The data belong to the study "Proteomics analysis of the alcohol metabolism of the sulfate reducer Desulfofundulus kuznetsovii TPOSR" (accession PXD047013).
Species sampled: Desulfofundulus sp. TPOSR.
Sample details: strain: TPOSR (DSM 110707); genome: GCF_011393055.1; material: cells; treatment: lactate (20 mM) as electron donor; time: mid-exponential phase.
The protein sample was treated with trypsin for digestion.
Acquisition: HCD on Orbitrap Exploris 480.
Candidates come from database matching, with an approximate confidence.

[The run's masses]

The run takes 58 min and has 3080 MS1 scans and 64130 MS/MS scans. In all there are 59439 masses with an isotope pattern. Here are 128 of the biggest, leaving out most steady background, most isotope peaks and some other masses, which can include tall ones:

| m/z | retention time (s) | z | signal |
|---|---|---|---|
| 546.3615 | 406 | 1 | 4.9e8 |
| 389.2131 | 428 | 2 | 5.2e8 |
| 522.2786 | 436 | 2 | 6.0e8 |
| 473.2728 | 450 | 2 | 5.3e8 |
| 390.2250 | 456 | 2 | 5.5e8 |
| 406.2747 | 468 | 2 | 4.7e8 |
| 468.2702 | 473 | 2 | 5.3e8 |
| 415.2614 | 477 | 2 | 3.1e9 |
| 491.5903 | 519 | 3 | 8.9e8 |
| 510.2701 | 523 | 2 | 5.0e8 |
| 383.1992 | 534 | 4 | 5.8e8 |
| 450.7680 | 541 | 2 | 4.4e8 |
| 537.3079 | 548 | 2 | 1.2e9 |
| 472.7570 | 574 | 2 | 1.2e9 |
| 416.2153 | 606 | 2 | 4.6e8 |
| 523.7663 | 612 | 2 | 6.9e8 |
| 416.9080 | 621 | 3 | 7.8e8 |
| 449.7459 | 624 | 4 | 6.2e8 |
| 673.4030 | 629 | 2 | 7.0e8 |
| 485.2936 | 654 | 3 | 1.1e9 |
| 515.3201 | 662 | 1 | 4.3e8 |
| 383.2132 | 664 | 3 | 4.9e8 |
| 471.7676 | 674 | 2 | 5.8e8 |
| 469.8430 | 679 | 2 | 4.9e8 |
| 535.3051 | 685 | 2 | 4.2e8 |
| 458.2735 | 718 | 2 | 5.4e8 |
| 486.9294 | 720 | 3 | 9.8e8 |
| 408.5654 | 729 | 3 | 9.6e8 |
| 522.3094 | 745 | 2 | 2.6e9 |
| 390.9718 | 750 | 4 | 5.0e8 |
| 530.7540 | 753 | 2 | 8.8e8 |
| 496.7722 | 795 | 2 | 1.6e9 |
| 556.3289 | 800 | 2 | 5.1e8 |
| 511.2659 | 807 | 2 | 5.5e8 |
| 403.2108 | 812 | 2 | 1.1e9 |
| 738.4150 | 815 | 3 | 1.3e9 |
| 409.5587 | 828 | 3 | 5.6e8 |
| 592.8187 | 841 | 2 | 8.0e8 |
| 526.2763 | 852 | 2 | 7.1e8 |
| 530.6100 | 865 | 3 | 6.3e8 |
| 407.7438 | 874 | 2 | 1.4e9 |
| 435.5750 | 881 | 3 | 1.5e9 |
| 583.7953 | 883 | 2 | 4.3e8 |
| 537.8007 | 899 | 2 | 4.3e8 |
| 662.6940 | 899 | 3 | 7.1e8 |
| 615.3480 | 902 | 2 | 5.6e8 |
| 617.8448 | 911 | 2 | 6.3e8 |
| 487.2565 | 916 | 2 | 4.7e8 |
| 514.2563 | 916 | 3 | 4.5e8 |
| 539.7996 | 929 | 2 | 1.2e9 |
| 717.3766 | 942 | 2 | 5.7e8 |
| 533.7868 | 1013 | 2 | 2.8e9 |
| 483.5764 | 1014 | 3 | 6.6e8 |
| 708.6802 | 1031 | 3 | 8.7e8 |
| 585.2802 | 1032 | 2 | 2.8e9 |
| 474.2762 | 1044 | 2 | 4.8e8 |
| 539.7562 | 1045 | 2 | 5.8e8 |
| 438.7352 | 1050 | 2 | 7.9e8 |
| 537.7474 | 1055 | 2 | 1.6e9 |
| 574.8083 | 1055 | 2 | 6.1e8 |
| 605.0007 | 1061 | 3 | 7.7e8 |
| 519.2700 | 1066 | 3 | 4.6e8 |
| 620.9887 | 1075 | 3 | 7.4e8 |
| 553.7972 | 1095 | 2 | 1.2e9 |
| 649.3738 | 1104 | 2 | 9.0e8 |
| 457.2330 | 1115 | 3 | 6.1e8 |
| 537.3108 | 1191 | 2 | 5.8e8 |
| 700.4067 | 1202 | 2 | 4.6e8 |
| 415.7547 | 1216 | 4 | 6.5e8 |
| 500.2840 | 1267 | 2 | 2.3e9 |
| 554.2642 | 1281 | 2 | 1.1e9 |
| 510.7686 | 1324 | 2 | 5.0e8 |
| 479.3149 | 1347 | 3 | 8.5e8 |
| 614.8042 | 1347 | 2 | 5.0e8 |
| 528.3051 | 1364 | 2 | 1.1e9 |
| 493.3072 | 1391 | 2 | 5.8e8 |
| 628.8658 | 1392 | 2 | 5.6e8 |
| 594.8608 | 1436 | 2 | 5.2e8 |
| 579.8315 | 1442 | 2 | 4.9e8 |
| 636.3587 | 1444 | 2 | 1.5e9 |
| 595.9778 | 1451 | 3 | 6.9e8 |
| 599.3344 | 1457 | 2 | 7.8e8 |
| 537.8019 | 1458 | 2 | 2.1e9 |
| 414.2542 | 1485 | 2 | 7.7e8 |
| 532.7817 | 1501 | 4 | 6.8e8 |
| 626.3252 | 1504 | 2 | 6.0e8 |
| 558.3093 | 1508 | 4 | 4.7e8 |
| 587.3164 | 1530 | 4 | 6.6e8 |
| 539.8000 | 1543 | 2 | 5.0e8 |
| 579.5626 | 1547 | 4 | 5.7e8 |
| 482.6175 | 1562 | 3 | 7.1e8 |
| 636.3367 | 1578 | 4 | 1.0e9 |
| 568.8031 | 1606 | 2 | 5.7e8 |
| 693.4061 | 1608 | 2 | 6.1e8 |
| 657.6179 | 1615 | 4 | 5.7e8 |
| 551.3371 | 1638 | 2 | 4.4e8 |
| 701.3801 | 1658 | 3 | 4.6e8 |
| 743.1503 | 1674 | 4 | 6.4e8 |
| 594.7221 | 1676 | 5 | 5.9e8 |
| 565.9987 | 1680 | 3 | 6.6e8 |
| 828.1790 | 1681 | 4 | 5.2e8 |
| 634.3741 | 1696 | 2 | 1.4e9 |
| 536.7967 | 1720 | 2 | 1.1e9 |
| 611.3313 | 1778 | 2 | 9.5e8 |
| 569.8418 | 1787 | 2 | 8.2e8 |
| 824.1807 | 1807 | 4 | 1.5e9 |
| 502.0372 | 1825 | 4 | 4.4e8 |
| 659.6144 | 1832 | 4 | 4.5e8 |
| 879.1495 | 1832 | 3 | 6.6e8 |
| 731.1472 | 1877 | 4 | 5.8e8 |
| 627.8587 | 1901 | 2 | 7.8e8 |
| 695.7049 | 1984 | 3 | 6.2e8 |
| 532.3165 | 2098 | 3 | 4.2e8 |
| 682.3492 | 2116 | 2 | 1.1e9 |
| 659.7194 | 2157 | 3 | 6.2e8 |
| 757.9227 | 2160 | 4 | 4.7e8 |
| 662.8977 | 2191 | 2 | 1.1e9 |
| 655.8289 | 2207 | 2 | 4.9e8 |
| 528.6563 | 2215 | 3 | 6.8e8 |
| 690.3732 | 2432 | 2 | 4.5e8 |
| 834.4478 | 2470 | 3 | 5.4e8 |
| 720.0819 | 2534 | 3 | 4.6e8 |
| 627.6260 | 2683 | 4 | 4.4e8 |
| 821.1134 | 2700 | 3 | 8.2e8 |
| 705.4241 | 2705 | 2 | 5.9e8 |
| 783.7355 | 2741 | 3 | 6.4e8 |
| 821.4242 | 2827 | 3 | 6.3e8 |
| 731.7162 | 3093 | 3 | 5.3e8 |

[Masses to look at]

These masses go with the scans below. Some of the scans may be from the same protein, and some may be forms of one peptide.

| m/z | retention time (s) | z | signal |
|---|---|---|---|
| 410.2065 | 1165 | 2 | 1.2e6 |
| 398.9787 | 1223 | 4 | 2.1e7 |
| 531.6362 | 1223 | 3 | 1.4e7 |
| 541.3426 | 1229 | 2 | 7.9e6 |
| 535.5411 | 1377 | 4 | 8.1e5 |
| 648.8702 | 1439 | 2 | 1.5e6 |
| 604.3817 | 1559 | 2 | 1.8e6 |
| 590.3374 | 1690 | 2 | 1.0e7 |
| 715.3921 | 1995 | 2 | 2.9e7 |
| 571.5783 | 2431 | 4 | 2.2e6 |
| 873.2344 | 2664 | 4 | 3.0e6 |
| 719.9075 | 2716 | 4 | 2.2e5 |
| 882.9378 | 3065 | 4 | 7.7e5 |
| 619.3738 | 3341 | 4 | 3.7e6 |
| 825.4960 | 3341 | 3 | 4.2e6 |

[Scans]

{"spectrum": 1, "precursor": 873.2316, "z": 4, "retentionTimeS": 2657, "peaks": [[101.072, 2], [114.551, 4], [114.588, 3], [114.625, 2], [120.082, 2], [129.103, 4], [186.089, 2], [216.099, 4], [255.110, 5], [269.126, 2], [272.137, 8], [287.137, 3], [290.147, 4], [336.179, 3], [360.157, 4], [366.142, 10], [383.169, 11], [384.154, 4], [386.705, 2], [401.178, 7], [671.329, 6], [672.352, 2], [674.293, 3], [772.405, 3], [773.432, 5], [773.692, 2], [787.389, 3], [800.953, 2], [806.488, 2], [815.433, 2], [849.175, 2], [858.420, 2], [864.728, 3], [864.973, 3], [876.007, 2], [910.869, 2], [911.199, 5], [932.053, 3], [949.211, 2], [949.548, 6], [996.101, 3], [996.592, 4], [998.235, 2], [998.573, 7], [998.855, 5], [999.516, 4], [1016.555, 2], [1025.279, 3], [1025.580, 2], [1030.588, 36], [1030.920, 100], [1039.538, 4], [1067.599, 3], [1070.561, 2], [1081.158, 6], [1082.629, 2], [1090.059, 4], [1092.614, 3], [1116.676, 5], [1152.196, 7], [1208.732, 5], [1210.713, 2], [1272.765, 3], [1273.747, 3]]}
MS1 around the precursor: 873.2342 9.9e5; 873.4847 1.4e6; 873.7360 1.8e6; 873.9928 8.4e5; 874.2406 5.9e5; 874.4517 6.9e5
Sequence: GGTGQPFDWQLAAGLKLSRPLILAGGLTPENVGR 0.90
Annotated peaks:
* 336.179 = y6^2+
* 772.405 = y7
* 386.705 = y7^2+
* 999.516 = y10
* 1070.561 = y11
* 932.053 = y18^2+
* 996.101 = y19^2+
* 1081.158 = y21^2+
* 1116.676 = y22^2+
* 1152.196 = y23^2+
* 1208.732 = y24^2+
* 1272.765 = y25^2+
* 910.869 = y26^3+
* 949.211 = y27^3+
* 998.235 = y28^3+
* 1030.588 = y29^3+
* 216.099 = b3
* 401.178 = b5
* 255.110 = b4-18
* 383.169 = b5-18
* 384.154 = b5-17
* 186.089 = int(AGG)
* 269.126 = int(TGQ-18)
* 287.137 = int(TGQ)
* 360.157 = int(PFD)
* 787.389 = int(PFDWQL)
* 101.072 = immonium Q
* 120.082 = immonium F
* 911.199 = y26^3+ M+1
* 949.548 = y27^3+ M+1
* 998.573 = y28^3+ M+1
* 1030.920 = y29^3+ M+1

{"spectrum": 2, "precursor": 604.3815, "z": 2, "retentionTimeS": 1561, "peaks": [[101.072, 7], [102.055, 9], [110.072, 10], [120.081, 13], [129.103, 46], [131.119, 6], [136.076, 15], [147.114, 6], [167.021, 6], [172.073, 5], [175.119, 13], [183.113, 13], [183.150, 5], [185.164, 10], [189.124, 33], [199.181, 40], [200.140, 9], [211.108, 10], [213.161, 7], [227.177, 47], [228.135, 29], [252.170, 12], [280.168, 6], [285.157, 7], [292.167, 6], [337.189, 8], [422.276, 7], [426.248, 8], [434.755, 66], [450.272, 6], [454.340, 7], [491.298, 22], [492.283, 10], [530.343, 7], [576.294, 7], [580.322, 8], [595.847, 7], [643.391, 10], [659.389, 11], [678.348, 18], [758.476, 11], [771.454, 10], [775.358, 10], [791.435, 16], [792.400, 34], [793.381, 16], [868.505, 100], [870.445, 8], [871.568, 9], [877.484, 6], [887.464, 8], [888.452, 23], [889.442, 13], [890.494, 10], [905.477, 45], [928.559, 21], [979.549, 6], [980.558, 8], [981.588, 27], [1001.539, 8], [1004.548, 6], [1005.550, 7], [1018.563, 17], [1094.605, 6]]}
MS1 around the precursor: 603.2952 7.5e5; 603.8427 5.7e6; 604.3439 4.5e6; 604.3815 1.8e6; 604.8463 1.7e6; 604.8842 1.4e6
Sequence: LILPQQQVIR 0.99
Annotated peaks:
* 175.119 = y1
* 643.391 = y5
* 771.454 = y6
* 868.505 = y7
* 434.755 = y7^2+
* 981.588 = y8
* 491.298 = y8^2+
* 227.177 = b2
* 199.181 = a2
* 101.072 = immonium Q

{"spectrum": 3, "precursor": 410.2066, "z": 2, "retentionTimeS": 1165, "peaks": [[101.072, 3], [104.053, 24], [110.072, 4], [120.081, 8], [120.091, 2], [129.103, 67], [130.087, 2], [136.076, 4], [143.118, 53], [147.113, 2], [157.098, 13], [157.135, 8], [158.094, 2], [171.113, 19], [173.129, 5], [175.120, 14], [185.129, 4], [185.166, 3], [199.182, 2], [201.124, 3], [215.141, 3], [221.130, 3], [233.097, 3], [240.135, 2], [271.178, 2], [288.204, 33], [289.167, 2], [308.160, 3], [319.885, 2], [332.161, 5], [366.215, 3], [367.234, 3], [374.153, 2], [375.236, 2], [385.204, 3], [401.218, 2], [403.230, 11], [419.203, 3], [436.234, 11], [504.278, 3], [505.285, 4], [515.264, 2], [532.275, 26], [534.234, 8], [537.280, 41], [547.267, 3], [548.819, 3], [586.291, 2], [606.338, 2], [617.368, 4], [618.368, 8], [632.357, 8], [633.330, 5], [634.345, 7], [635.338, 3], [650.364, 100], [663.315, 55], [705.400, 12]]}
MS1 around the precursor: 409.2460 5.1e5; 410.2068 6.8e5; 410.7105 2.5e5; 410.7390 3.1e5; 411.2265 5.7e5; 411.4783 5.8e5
Sequence: GVMEDLR 0.95
Annotated peaks:
* 175.120 = y1
* 288.204 = y2
* 403.230 = y3
* 532.275 = y4
* 663.315 = y5
* 332.161 = y5^2+
* 157.098 = b2
* 158.094 = y1-17
* 271.178 = y2-17
* 129.103 = a2
* 104.053 = immonium M

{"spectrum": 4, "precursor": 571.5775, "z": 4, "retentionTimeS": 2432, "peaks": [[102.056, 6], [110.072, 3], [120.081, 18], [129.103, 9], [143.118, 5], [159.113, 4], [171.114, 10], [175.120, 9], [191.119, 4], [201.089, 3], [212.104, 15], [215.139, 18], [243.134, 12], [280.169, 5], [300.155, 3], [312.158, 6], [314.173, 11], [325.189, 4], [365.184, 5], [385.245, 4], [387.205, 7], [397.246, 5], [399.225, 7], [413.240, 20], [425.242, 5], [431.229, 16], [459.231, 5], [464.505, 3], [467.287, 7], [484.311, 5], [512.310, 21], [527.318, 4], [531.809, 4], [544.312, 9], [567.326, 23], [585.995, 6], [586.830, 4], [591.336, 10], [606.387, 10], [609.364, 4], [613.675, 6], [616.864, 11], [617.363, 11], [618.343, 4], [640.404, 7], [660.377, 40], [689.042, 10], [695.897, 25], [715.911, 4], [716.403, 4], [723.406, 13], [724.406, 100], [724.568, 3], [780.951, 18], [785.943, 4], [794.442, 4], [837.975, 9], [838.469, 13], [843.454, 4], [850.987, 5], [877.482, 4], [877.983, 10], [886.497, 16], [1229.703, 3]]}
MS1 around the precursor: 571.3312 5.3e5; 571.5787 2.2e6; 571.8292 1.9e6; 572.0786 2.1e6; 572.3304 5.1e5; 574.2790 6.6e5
Sequence: unidentified

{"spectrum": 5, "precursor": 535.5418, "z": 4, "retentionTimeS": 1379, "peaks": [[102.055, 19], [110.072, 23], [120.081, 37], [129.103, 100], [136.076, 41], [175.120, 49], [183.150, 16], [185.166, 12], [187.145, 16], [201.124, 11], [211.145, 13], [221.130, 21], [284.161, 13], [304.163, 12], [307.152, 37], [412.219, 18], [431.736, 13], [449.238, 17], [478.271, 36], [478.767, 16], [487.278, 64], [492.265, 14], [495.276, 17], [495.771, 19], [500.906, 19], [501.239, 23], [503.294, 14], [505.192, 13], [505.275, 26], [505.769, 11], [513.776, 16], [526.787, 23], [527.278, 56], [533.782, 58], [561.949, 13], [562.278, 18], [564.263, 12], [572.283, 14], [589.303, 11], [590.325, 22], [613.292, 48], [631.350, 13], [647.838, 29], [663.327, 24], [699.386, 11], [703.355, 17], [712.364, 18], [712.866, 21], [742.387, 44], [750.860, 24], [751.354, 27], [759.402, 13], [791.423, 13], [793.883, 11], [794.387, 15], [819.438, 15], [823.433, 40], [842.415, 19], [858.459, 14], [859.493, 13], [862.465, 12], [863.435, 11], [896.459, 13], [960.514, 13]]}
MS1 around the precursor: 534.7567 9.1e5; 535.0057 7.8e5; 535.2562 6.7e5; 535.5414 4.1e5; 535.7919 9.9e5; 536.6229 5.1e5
Sequence: LKTLPYEDLGFAKVDHHR 0.99
Annotated peaks:
* 175.120 = y1
* 449.238 = y3
* 564.263 = y4
* 663.327 = y5
* 791.423 = y6
* 862.465 = y7
* 431.736 = y7^2+
* 505.275 = y8^2+
* 533.782 = y9^2+
* 590.325 = y10^2+
* 647.838 = y11^2+
* 712.364 = y12^2+
* 793.883 = y13^2+
* 842.415 = y14^2+
* 561.949 = y14^3+
* 960.514 = b8
* 703.355 = y12-18^2+
* 505.192 = int(PYED)
* 102.055 = immonium E
* 110.072 = immonium H
* 120.081 = immonium F
* 136.076 = immonium Y
* 562.278 = y14^3+ M+1
* 712.866 = y12^2+ M+1
* 794.387 = y13^2+ M+1

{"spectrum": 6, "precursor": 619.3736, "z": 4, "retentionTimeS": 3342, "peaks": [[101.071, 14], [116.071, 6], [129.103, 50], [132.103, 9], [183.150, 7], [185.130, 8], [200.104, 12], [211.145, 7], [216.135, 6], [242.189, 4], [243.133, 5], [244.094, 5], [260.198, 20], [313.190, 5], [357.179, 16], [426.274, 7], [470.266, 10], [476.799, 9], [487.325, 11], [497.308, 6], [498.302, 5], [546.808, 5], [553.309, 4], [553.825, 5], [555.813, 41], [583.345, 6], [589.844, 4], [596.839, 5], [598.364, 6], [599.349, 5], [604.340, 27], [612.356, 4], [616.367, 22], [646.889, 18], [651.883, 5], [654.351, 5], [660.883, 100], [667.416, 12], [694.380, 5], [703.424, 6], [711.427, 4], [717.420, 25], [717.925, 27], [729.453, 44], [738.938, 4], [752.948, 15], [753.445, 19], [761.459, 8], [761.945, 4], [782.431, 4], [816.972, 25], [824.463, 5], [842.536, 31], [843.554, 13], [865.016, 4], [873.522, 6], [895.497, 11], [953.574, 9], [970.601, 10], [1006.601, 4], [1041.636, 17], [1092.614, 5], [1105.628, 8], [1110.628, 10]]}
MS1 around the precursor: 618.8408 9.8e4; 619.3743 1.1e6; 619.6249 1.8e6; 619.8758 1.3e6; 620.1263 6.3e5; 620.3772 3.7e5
Sequence: KSPLAGLKEADPLLAQILENLKL 0.99
Annotated peaks:
* 132.103 = y1
* 260.198 = y2
* 487.325 = y4
* 616.367 = y5
* 729.453 = y6
* 842.536 = y7
* 970.601 = y8
* 1041.636 = y9
* 216.135 = b2
* 313.190 = b3
* 426.274 = b4
* 497.308 = b5
* 667.416 = b7
* 498.302 = b10^2+
* 1110.628 = b11
* 555.813 = b11^2+
* 604.340 = b12^2+
* 660.883 = b13^2+
* 717.420 = b14^2+
* 752.948 = b15^2+
* 816.972 = b16^2+
* 873.522 = b17^2+
* 242.189 = y2-18
* 598.364 = y5-18
* 599.349 = y5-17
* 953.574 = y8-17
* 476.799 = y8-18^2+
* 1092.614 = b11-18
* 546.808 = b11-18^2+
* 651.883 = b13-18^2+
* 183.150 = int(PL-28)
* 185.130 = int(LA)
* 200.104 = int(AQ)
* 211.145 = int(PL)
* 243.133 = int(LE)
* 244.094 = int(EN)
* 357.179 = int(LEN)
* 470.266 = int(ILEN)
* 101.071 = immonium Q
* 717.925 = b14^2+ M+1
* 753.445 = b15^2+ M+1

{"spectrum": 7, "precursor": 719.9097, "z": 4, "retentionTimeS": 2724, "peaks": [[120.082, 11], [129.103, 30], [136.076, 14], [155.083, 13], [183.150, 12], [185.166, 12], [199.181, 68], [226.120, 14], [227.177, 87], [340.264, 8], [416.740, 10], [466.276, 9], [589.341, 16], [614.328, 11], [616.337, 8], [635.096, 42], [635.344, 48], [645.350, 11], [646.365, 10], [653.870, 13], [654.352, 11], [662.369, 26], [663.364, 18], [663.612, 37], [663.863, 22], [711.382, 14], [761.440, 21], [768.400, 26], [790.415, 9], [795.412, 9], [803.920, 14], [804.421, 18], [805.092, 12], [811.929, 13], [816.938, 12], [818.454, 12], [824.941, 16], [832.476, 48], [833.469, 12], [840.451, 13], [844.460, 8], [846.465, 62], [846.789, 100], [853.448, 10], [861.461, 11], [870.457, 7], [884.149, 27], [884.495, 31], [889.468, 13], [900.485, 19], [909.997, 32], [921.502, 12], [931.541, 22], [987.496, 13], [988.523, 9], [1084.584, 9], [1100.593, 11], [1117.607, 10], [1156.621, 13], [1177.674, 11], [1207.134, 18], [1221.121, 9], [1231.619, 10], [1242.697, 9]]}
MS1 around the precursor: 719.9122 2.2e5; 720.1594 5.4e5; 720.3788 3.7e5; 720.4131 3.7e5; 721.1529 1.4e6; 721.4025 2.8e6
Sequence: LILPQQQVIRDVLENDAVAVMVKER 0.90
Annotated peaks:
* 662.369 = y5
* 761.440 = y6
* 832.476 = y7
* 416.740 = y7^2+
* 931.541 = y8
* 466.276 = y8^2+
* 1117.607 = y10
* 616.337 = y11^2+
* 1156.621 = y20^2+
* 846.465 = y22^3+
* 635.096 = y22^4+
* 884.149 = y23^3+
* 663.364 = y23^4+
* 227.177 = b2
* 340.264 = b3
* 645.350 = y5-17
* 1100.593 = y10-17
* 199.181 = a2
* 635.344 = y22^4+ M+1
* 663.612 = y23^4+ M+1
* 663.863 = y23^4+ M+2

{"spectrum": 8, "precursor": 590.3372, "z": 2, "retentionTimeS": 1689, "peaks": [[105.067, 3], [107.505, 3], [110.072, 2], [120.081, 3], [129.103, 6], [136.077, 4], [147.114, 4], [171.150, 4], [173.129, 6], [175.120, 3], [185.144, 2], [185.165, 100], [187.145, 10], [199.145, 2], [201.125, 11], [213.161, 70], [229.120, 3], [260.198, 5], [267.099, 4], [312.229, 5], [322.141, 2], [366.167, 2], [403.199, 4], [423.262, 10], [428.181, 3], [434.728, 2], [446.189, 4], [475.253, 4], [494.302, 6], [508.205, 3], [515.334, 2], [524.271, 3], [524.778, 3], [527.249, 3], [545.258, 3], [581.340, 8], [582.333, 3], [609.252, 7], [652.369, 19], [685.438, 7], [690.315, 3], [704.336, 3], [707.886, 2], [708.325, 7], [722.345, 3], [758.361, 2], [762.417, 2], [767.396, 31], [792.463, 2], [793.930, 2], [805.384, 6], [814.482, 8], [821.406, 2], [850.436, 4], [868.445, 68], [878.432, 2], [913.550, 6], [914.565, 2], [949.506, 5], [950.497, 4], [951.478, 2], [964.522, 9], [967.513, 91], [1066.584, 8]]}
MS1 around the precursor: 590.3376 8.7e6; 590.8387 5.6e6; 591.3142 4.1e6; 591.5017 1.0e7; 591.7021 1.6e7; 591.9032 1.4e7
Sequence: LVVTDASAYLK 0.99
Annotated peaks:
* 147.114 = y1
* 260.198 = y2
* 423.262 = y3
* 494.302 = y4
* 652.369 = y6
* 767.396 = y7
* 868.445 = y8
* 434.728 = y8^2+
* 967.513 = y9
* 1066.584 = y10
* 213.161 = b2
* 312.229 = b3
* 129.103 = y1-18
* 850.436 = y8-18
* 949.506 = y9-18
* 475.253 = y9-18^2+
* 185.165 = a2
* 171.150 = int(VV-28)
* 173.129 = int(VT-28)
* 199.145 = int(VV)
* 201.125 = int(VT)
* 322.141 = int(SAY)
* 136.077 = immonium Y

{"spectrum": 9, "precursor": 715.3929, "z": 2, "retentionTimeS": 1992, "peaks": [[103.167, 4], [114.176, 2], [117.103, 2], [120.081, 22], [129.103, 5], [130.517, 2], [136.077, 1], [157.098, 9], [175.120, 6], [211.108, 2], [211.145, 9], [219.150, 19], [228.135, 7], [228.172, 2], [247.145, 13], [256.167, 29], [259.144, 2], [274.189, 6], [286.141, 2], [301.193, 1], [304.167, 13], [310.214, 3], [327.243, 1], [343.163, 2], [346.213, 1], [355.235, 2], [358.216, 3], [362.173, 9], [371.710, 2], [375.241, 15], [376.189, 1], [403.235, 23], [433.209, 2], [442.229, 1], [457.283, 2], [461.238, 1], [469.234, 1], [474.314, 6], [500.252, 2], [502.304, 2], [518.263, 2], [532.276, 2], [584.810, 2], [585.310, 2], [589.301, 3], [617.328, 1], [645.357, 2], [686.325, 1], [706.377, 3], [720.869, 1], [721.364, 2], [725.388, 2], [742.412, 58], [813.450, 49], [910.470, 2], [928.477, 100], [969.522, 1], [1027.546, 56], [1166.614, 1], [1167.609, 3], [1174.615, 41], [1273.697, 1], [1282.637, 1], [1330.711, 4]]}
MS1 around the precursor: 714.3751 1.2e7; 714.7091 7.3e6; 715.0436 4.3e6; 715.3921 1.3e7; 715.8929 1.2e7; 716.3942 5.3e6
Sequence: VGVFVDAPLEEVR 0.99
Annotated peaks:
* 175.120 = y1
* 274.189 = y2
* 532.276 = y4
* 645.357 = y5
* 742.412 = y6
* 371.710 = y6^2+
* 813.450 = y7
* 928.477 = y8
* 1174.615 = y10
* 1273.697 = y11
* 1330.711 = y12
* 157.098 = b2
* 256.167 = b3
* 403.235 = b4
* 502.304 = b5
* 617.328 = b6
* 1027.546 = b10
* 725.388 = y6-17
* 910.470 = y8-18
* 129.103 = a2
* 228.172 = a3
* 375.241 = a4
* 706.377 = p-18^2+
* 211.145 = int(PL)
* 219.150 = int(VF-28)
* 247.145 = int(VF)
* 286.141 = int(VDA)
* 304.167 = int(GVF)
* 346.213 = int(VFV)
* 362.173 = int(FVD)
* 433.209 = int(FVDA)
* 461.238 = int(VFVD)
* 469.234 = int(PLEE)
* 120.081 = immonium F

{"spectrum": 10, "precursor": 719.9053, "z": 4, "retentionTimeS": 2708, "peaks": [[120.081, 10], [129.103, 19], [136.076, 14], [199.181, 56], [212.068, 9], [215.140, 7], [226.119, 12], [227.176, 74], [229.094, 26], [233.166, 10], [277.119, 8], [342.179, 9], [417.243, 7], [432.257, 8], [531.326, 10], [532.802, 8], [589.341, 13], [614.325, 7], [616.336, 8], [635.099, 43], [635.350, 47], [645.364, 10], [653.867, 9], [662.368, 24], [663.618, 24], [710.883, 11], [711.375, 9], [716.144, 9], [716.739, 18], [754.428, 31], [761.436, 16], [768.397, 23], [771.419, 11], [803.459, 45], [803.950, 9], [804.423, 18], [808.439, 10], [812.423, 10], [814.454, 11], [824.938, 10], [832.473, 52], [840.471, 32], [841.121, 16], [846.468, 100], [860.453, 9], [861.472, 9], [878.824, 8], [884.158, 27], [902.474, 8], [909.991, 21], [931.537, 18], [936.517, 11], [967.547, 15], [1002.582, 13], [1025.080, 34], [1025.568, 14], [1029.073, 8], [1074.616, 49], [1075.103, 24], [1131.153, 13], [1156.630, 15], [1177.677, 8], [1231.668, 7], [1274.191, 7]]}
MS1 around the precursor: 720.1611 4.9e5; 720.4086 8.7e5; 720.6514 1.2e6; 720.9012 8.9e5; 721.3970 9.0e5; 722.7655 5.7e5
Same precursor as scan 7 and at about the same time. Recurring here: scan 7's y6, y7, y8, y11^2+, y20^2+, y22^3+, y22^4+ and y23^3+.
Sequence: LILPQQQVIRDVLENDAVAVMVKER 0.90
Annotated peaks:
* 432.257 = y3
* 531.326 = y4
* 662.368 = y5
* 761.436 = y6
* 832.473 = y7
* 931.537 = y8
* 1002.582 = y9
* 1231.668 = y11
* 616.336 = y11^2+
* 1156.630 = y20^2+
* 771.419 = y20^3+
* 846.468 = y22^3+
* 635.099 = y22^4+
* 884.158 = y23^3+
* 227.176 = b2
* 814.454 = y7-18
* 199.181 = a2
* 635.350 = y22^4+ M+1

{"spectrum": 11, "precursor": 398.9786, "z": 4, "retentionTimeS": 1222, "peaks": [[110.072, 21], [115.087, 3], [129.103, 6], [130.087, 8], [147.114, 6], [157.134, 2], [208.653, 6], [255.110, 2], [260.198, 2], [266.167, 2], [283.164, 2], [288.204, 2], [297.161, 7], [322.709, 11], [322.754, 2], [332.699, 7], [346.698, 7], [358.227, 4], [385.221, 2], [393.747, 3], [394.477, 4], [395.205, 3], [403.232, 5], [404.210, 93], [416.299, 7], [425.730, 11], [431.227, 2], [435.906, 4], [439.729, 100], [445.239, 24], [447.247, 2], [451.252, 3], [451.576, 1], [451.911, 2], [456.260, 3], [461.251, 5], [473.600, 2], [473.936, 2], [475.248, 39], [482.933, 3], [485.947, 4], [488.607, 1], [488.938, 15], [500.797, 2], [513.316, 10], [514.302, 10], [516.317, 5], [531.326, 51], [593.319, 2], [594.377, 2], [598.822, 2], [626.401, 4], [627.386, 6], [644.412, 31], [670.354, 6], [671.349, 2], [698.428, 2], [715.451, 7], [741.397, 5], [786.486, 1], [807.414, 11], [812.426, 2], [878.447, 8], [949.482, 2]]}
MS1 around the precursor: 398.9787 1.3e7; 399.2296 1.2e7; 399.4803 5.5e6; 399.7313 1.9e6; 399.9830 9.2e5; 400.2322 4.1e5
Sequence: HGRLEVDAALDRLK 0.99
Annotated peaks:
* 147.114 = y1
* 260.198 = y2
* 416.299 = y3
* 208.653 = y3^2+
* 531.326 = y4
* 266.167 = y4^2+
* 644.412 = y5
* 322.709 = y5^2+
* 715.451 = y6
* 358.227 = y6^2+
* 786.486 = y7
* 393.747 = y7^2+
* 500.797 = y9^2+
* 485.947 = y13^3+
* 593.319 = b5
* 297.161 = b5^2+
* 346.698 = b6^2+
* 807.414 = b7
* 404.210 = b7^2+
* 878.447 = b8
* 439.729 = b8^2+
* 949.482 = b9
* 475.248 = b9^2+
* 445.239 = b12^3+
* 482.933 = b13^3+
* 129.103 = y1-18
* 130.087 = y1-17
* 513.316 = y4-18
* 514.302 = y4-17
* 626.401 = y5-18
* 627.386 = y5-17
* 698.428 = y6-17
* 447.247 = b4-17
* 395.205 = b7-18^2+
* 394.477 = p-18^4+
* 385.221 = int(LDR)
* 456.260 = int(GRLE)
* 110.072 = immonium H

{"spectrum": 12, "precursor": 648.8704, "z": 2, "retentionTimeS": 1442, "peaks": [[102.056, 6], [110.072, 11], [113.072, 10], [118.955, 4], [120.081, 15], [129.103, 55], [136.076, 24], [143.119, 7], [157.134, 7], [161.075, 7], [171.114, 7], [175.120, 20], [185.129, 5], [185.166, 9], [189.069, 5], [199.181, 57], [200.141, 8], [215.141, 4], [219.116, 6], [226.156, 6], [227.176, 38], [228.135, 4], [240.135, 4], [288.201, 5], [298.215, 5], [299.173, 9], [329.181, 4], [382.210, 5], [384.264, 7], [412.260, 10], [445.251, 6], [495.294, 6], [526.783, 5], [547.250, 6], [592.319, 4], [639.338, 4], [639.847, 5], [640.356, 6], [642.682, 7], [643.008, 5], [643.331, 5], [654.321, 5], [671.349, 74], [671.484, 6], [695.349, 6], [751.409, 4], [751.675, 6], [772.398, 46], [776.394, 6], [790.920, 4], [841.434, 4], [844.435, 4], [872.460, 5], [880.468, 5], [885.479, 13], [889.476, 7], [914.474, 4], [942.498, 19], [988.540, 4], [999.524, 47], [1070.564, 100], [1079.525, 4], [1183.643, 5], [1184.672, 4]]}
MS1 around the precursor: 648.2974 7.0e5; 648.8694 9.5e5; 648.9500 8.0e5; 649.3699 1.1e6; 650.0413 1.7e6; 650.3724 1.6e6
Against scan 1, this peptide measures about 2193.17 Da lighter. The peaks in common include scan 1's y7, y10 and y11.
Sequence: ILAGGLTPENVGR 0.99
Annotated peaks:
* 175.120 = y1
* 445.251 = y4
* 671.349 = y6
* 772.398 = y7
* 885.479 = y8
* 942.498 = y9
* 999.524 = y10
* 1070.564 = y11
* 1183.643 = y12
* 592.319 = y12^2+
* 227.176 = b2
* 298.215 = b3
* 412.260 = b5
* 654.321 = y6-17
* 526.783 = y11-18^2+
* 199.181 = a2
* 384.264 = a5
* 640.356 = p-17^2+
* 143.119 = int(GL-28)
* 157.134 = int(LA-28)
* 171.114 = int(GL)
* 185.129 = int(LA)
* 215.141 = int(LT)
* 228.135 = int(GGL)
* 299.173 = int(LAGG)
* 329.181 = int(GGLT)
* 102.056 = immonium E

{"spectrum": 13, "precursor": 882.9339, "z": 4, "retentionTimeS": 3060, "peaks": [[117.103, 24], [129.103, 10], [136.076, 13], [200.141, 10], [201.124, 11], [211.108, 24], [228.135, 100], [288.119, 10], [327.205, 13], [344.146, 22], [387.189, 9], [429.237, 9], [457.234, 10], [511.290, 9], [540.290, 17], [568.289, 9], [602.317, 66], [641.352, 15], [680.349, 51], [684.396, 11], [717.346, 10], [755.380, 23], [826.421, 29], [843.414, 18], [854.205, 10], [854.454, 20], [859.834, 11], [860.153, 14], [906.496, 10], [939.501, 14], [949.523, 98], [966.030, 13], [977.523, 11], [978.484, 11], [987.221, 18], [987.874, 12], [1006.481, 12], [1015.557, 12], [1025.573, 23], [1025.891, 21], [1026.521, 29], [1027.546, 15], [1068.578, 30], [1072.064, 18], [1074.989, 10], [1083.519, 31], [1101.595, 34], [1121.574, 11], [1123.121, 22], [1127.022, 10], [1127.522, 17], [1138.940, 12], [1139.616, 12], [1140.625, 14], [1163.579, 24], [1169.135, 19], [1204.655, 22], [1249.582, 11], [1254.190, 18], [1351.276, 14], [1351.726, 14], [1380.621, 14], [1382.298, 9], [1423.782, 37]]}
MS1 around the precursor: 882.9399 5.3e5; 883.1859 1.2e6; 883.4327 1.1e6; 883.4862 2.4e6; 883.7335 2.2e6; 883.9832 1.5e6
Sequence: TGEVMKFLAGEISPNTFVNIMDQYYPAHEAR 0.90
Annotated peaks:
* 680.349 = y6
* 843.414 = y7
* 1006.481 = y8
* 1249.582 = y10
* 1380.621 = y11
* 1083.519 = y18^2+
* 1127.022 = y19^2+
* 288.119 = b3
* 387.189 = b4
* 977.523 = b9
* 1163.579 = b11
* 1074.989 = y18-17^2+
* 949.523 = a9
* 136.076 = immonium Y
* 1127.522 = y19^2+ M+1

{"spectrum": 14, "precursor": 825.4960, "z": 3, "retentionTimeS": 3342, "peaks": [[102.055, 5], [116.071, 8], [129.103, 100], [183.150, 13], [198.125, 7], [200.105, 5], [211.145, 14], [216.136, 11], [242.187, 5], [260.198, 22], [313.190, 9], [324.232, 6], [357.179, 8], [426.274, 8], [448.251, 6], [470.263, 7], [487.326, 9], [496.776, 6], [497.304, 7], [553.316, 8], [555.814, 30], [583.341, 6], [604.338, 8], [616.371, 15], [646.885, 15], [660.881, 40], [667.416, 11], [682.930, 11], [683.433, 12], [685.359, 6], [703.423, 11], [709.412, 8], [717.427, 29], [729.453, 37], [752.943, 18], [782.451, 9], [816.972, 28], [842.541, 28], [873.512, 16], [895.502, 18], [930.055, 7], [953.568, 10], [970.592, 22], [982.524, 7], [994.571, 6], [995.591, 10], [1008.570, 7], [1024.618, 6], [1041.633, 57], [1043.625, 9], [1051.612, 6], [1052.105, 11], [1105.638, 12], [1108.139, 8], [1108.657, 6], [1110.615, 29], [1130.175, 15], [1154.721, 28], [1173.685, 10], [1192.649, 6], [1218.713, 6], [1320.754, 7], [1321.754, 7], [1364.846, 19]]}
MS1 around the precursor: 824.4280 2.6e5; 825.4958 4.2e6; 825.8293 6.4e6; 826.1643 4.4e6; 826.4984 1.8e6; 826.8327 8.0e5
Same neutral mass as scan 6, at another charge and at about the same time. Shared peaks include scan 6's b17^2+, y2, y4, y5, y6, y7, y8 and y9.
Sequence: KSPLAGLKEADPLLAQILENLKL 0.99
Annotated peaks:
* 260.198 = y2
* 487.326 = y4
* 616.371 = y5
* 729.453 = y6
* 842.541 = y7
* 970.592 = y8
* 1041.633 = y9
* 1154.721 = y10
* 1364.846 = y12
* 682.930 = y12^2+
* 1130.175 = y21^2+
* 1173.685 = y22^2+
* 216.136 = b2
* 313.190 = b3
* 426.274 = b4
* 497.304 = b5
* 667.416 = b7
* 995.591 = b10
* 1110.615 = b11
* 555.814 = b11^2+
* 604.338 = b12^2+
* 1320.754 = b13
* 660.881 = b13^2+
* 717.427 = b14^2+
* 752.943 = b15^2+
* 816.972 = b16^2+
* 873.512 = b17^2+
* 930.055 = b18^2+
* 994.571 = b19^2+
* 1051.612 = b20^2+
* 1108.139 = b21^2+
* 242.187 = y2-18
* 953.568 = y8-17
* 1024.618 = y9-17
* 198.125 = b2-18
* 183.150 = int(PL-28)
* 200.105 = int(AQ)
* 211.145 = int(PL)
* 324.232 = int(PLL)
* 357.179 = int(LEN)
* 470.263 = int(ILEN)
* 102.055 = immonium E
* 683.433 = y12^2+ M+1
* 1052.105 = b20^2+ M+1
* 1321.754 = b13 M+1

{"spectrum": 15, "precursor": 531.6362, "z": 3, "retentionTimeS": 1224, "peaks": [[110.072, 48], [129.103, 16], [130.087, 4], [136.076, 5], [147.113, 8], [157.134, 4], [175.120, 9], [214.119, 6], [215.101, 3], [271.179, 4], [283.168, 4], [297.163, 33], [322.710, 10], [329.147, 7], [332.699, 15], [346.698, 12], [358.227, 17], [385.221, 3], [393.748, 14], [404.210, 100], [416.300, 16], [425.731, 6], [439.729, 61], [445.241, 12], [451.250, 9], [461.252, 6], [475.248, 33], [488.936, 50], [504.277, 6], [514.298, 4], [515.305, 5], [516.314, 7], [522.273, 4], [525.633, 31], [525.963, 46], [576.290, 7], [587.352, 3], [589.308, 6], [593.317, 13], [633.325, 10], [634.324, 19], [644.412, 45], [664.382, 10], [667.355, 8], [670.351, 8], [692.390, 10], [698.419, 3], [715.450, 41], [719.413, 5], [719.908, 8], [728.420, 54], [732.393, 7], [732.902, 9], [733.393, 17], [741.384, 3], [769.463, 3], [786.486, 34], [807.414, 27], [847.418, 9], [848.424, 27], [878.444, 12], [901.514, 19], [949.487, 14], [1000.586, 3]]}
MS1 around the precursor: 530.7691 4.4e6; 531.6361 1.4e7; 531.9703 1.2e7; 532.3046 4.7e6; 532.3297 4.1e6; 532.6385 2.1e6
The same neutral mass as scan 11, at another charge and at about the same time. Shared peaks include scan 11's y1, y3, y5, y5^2+, y6, y6^2+, y7 and y7^2+.
Sequence: HGRLEVDAALDRLK 0.99
Annotated peaks:
* 147.113 = y1
* 416.300 = y3
* 644.412 = y5
* 322.710 = y5^2+
* 715.450 = y6
* 358.227 = y6^2+
* 786.486 = y7
* 393.748 = y7^2+
* 901.514 = y8
* 1000.586 = y9
* 728.420 = y13^2+
* 593.317 = b5
* 297.163 = b5^2+
* 692.390 = b6
* 346.698 = b6^2+
* 807.414 = b7
* 404.210 = b7^2+
* 878.444 = b8
* 439.729 = b8^2+
* 949.487 = b9
* 475.248 = b9^2+
* 589.308 = b11^2+
* 667.355 = b12^2+
* 129.103 = y1-18
* 130.087 = y1-17
* 514.298 = y4-17
* 698.419 = y6-17
* 769.463 = y7-17
* 719.413 = y13-18^2+
* 719.908 = y13-17^2+
* 576.290 = b5-17
* 525.633 = p-18^3+
* 525.963 = p-17^3+
* 385.221 = int(LDR)
* 110.072 = immonium H
Probable co-eluting peptide: GGVDVEELSR, charge 2, m/z 530.77; its peaks: y1 175.120, b3 214.119, b4 329.147, y4 504.277, y5 633.325, y6 732.393, y7 847.418

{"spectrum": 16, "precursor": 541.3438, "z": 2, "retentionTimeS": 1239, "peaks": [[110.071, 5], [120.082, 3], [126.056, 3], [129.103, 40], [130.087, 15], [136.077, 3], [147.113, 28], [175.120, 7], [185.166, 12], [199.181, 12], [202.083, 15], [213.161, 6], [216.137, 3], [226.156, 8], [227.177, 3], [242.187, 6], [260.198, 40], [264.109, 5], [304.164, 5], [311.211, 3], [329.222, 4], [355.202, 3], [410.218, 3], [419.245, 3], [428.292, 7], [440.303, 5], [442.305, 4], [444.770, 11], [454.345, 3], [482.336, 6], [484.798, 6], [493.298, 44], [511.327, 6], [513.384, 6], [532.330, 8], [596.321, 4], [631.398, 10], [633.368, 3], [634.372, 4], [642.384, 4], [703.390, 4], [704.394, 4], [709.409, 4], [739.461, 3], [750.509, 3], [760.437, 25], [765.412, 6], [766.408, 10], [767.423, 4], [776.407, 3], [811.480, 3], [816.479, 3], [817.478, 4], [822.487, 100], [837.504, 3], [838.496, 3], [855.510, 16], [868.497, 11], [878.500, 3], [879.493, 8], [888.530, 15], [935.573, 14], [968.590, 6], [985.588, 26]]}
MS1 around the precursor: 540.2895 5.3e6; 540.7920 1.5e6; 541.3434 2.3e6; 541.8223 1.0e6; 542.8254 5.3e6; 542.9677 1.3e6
Sequence: unknown

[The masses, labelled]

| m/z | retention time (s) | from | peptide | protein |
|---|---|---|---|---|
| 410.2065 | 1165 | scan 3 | GVMEDLR | Uncharacterized protein (A0A1M6FAE5) |
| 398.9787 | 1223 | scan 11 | HGRLEVDAALDRLK | PurE domain-containing protein (A0A1M6E987) |
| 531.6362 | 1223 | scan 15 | HGRLEVDAALDRLK | PurE domain-containing protein (A0A1M6E987) |
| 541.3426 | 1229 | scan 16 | no label | - |
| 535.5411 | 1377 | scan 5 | LKTLPYEDLGFAKVDHHR | PurE domain-containing protein (A0A1M6E987) |
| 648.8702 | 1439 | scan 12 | ILAGGLTPENVGR | trpF |
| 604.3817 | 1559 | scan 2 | LILPQQQVIR | Iron-only hydrogenase maturation protein HydF (A0A1M6ENH9) |
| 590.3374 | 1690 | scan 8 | LVVTDASAYLK | Iron-only hydrogenase maturation protein HydF (A0A1M6ENH9) |
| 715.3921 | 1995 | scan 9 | VGVFVDAPLEEVR | trpF |
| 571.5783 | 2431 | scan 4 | no label | - |
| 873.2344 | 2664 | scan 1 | GGTGQPFDWQLAAGLKLSRPLILAGGLTPENVGR | trpF |
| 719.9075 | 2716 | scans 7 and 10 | LILPQQQVIRDVLENDAVAVMVKER | Iron-only hydrogenase maturation protein HydF (A0A1M6ENH9) |
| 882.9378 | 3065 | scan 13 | TGEVMKFLAGEISPNTFVNIMDQYYPAHEAR | Putative pyruvate formate lyase activating enzyme (A0A1M6IJB3) |
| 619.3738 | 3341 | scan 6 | KSPLAGLKEADPLLAQILENLKL | Uncharacterized protein (A0A1M6FAE5) |
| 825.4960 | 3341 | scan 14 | KSPLAGLKEADPLLAQILENLKL | Uncharacterized protein (A0A1M6FAE5) |

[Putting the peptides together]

- Scans 1, 9 and 12: 3 peptides of N-(5'-phosphoribosyl)anthranilate isomerase (trpF, A0A1M6HGQ9, Desulfofundulus thermosubterraneus). These scans cover residues 56-68 and 131-164 of its 204 residues.
- Scans 2, 7, 8 and 10: 3 peptides of Iron-only hydrogenase maturation protein HydF (SAMN02745219_01261, A0A1M6ENH9, Desulfofundulus thermosubterraneus). These scans cover residues 205-229 and 244-254 of its 426 residues.
- Scans 3, 6 and 14: 2 peptides of Uncharacterized protein (SAMN02745219_01418, A0A1M6FAE5, Desulfofundulus thermosubterraneus). These scans cover residues 381-387 and 477-499 of its 499 residues.
- Scans 5, 11 and 15: 2 peptides of PurE domain-containing protein (SAMN02745219_01154, A0A1M6E987, Desulfofundulus thermosubterraneus). These scans cover residues 15-44 of its 253 residues.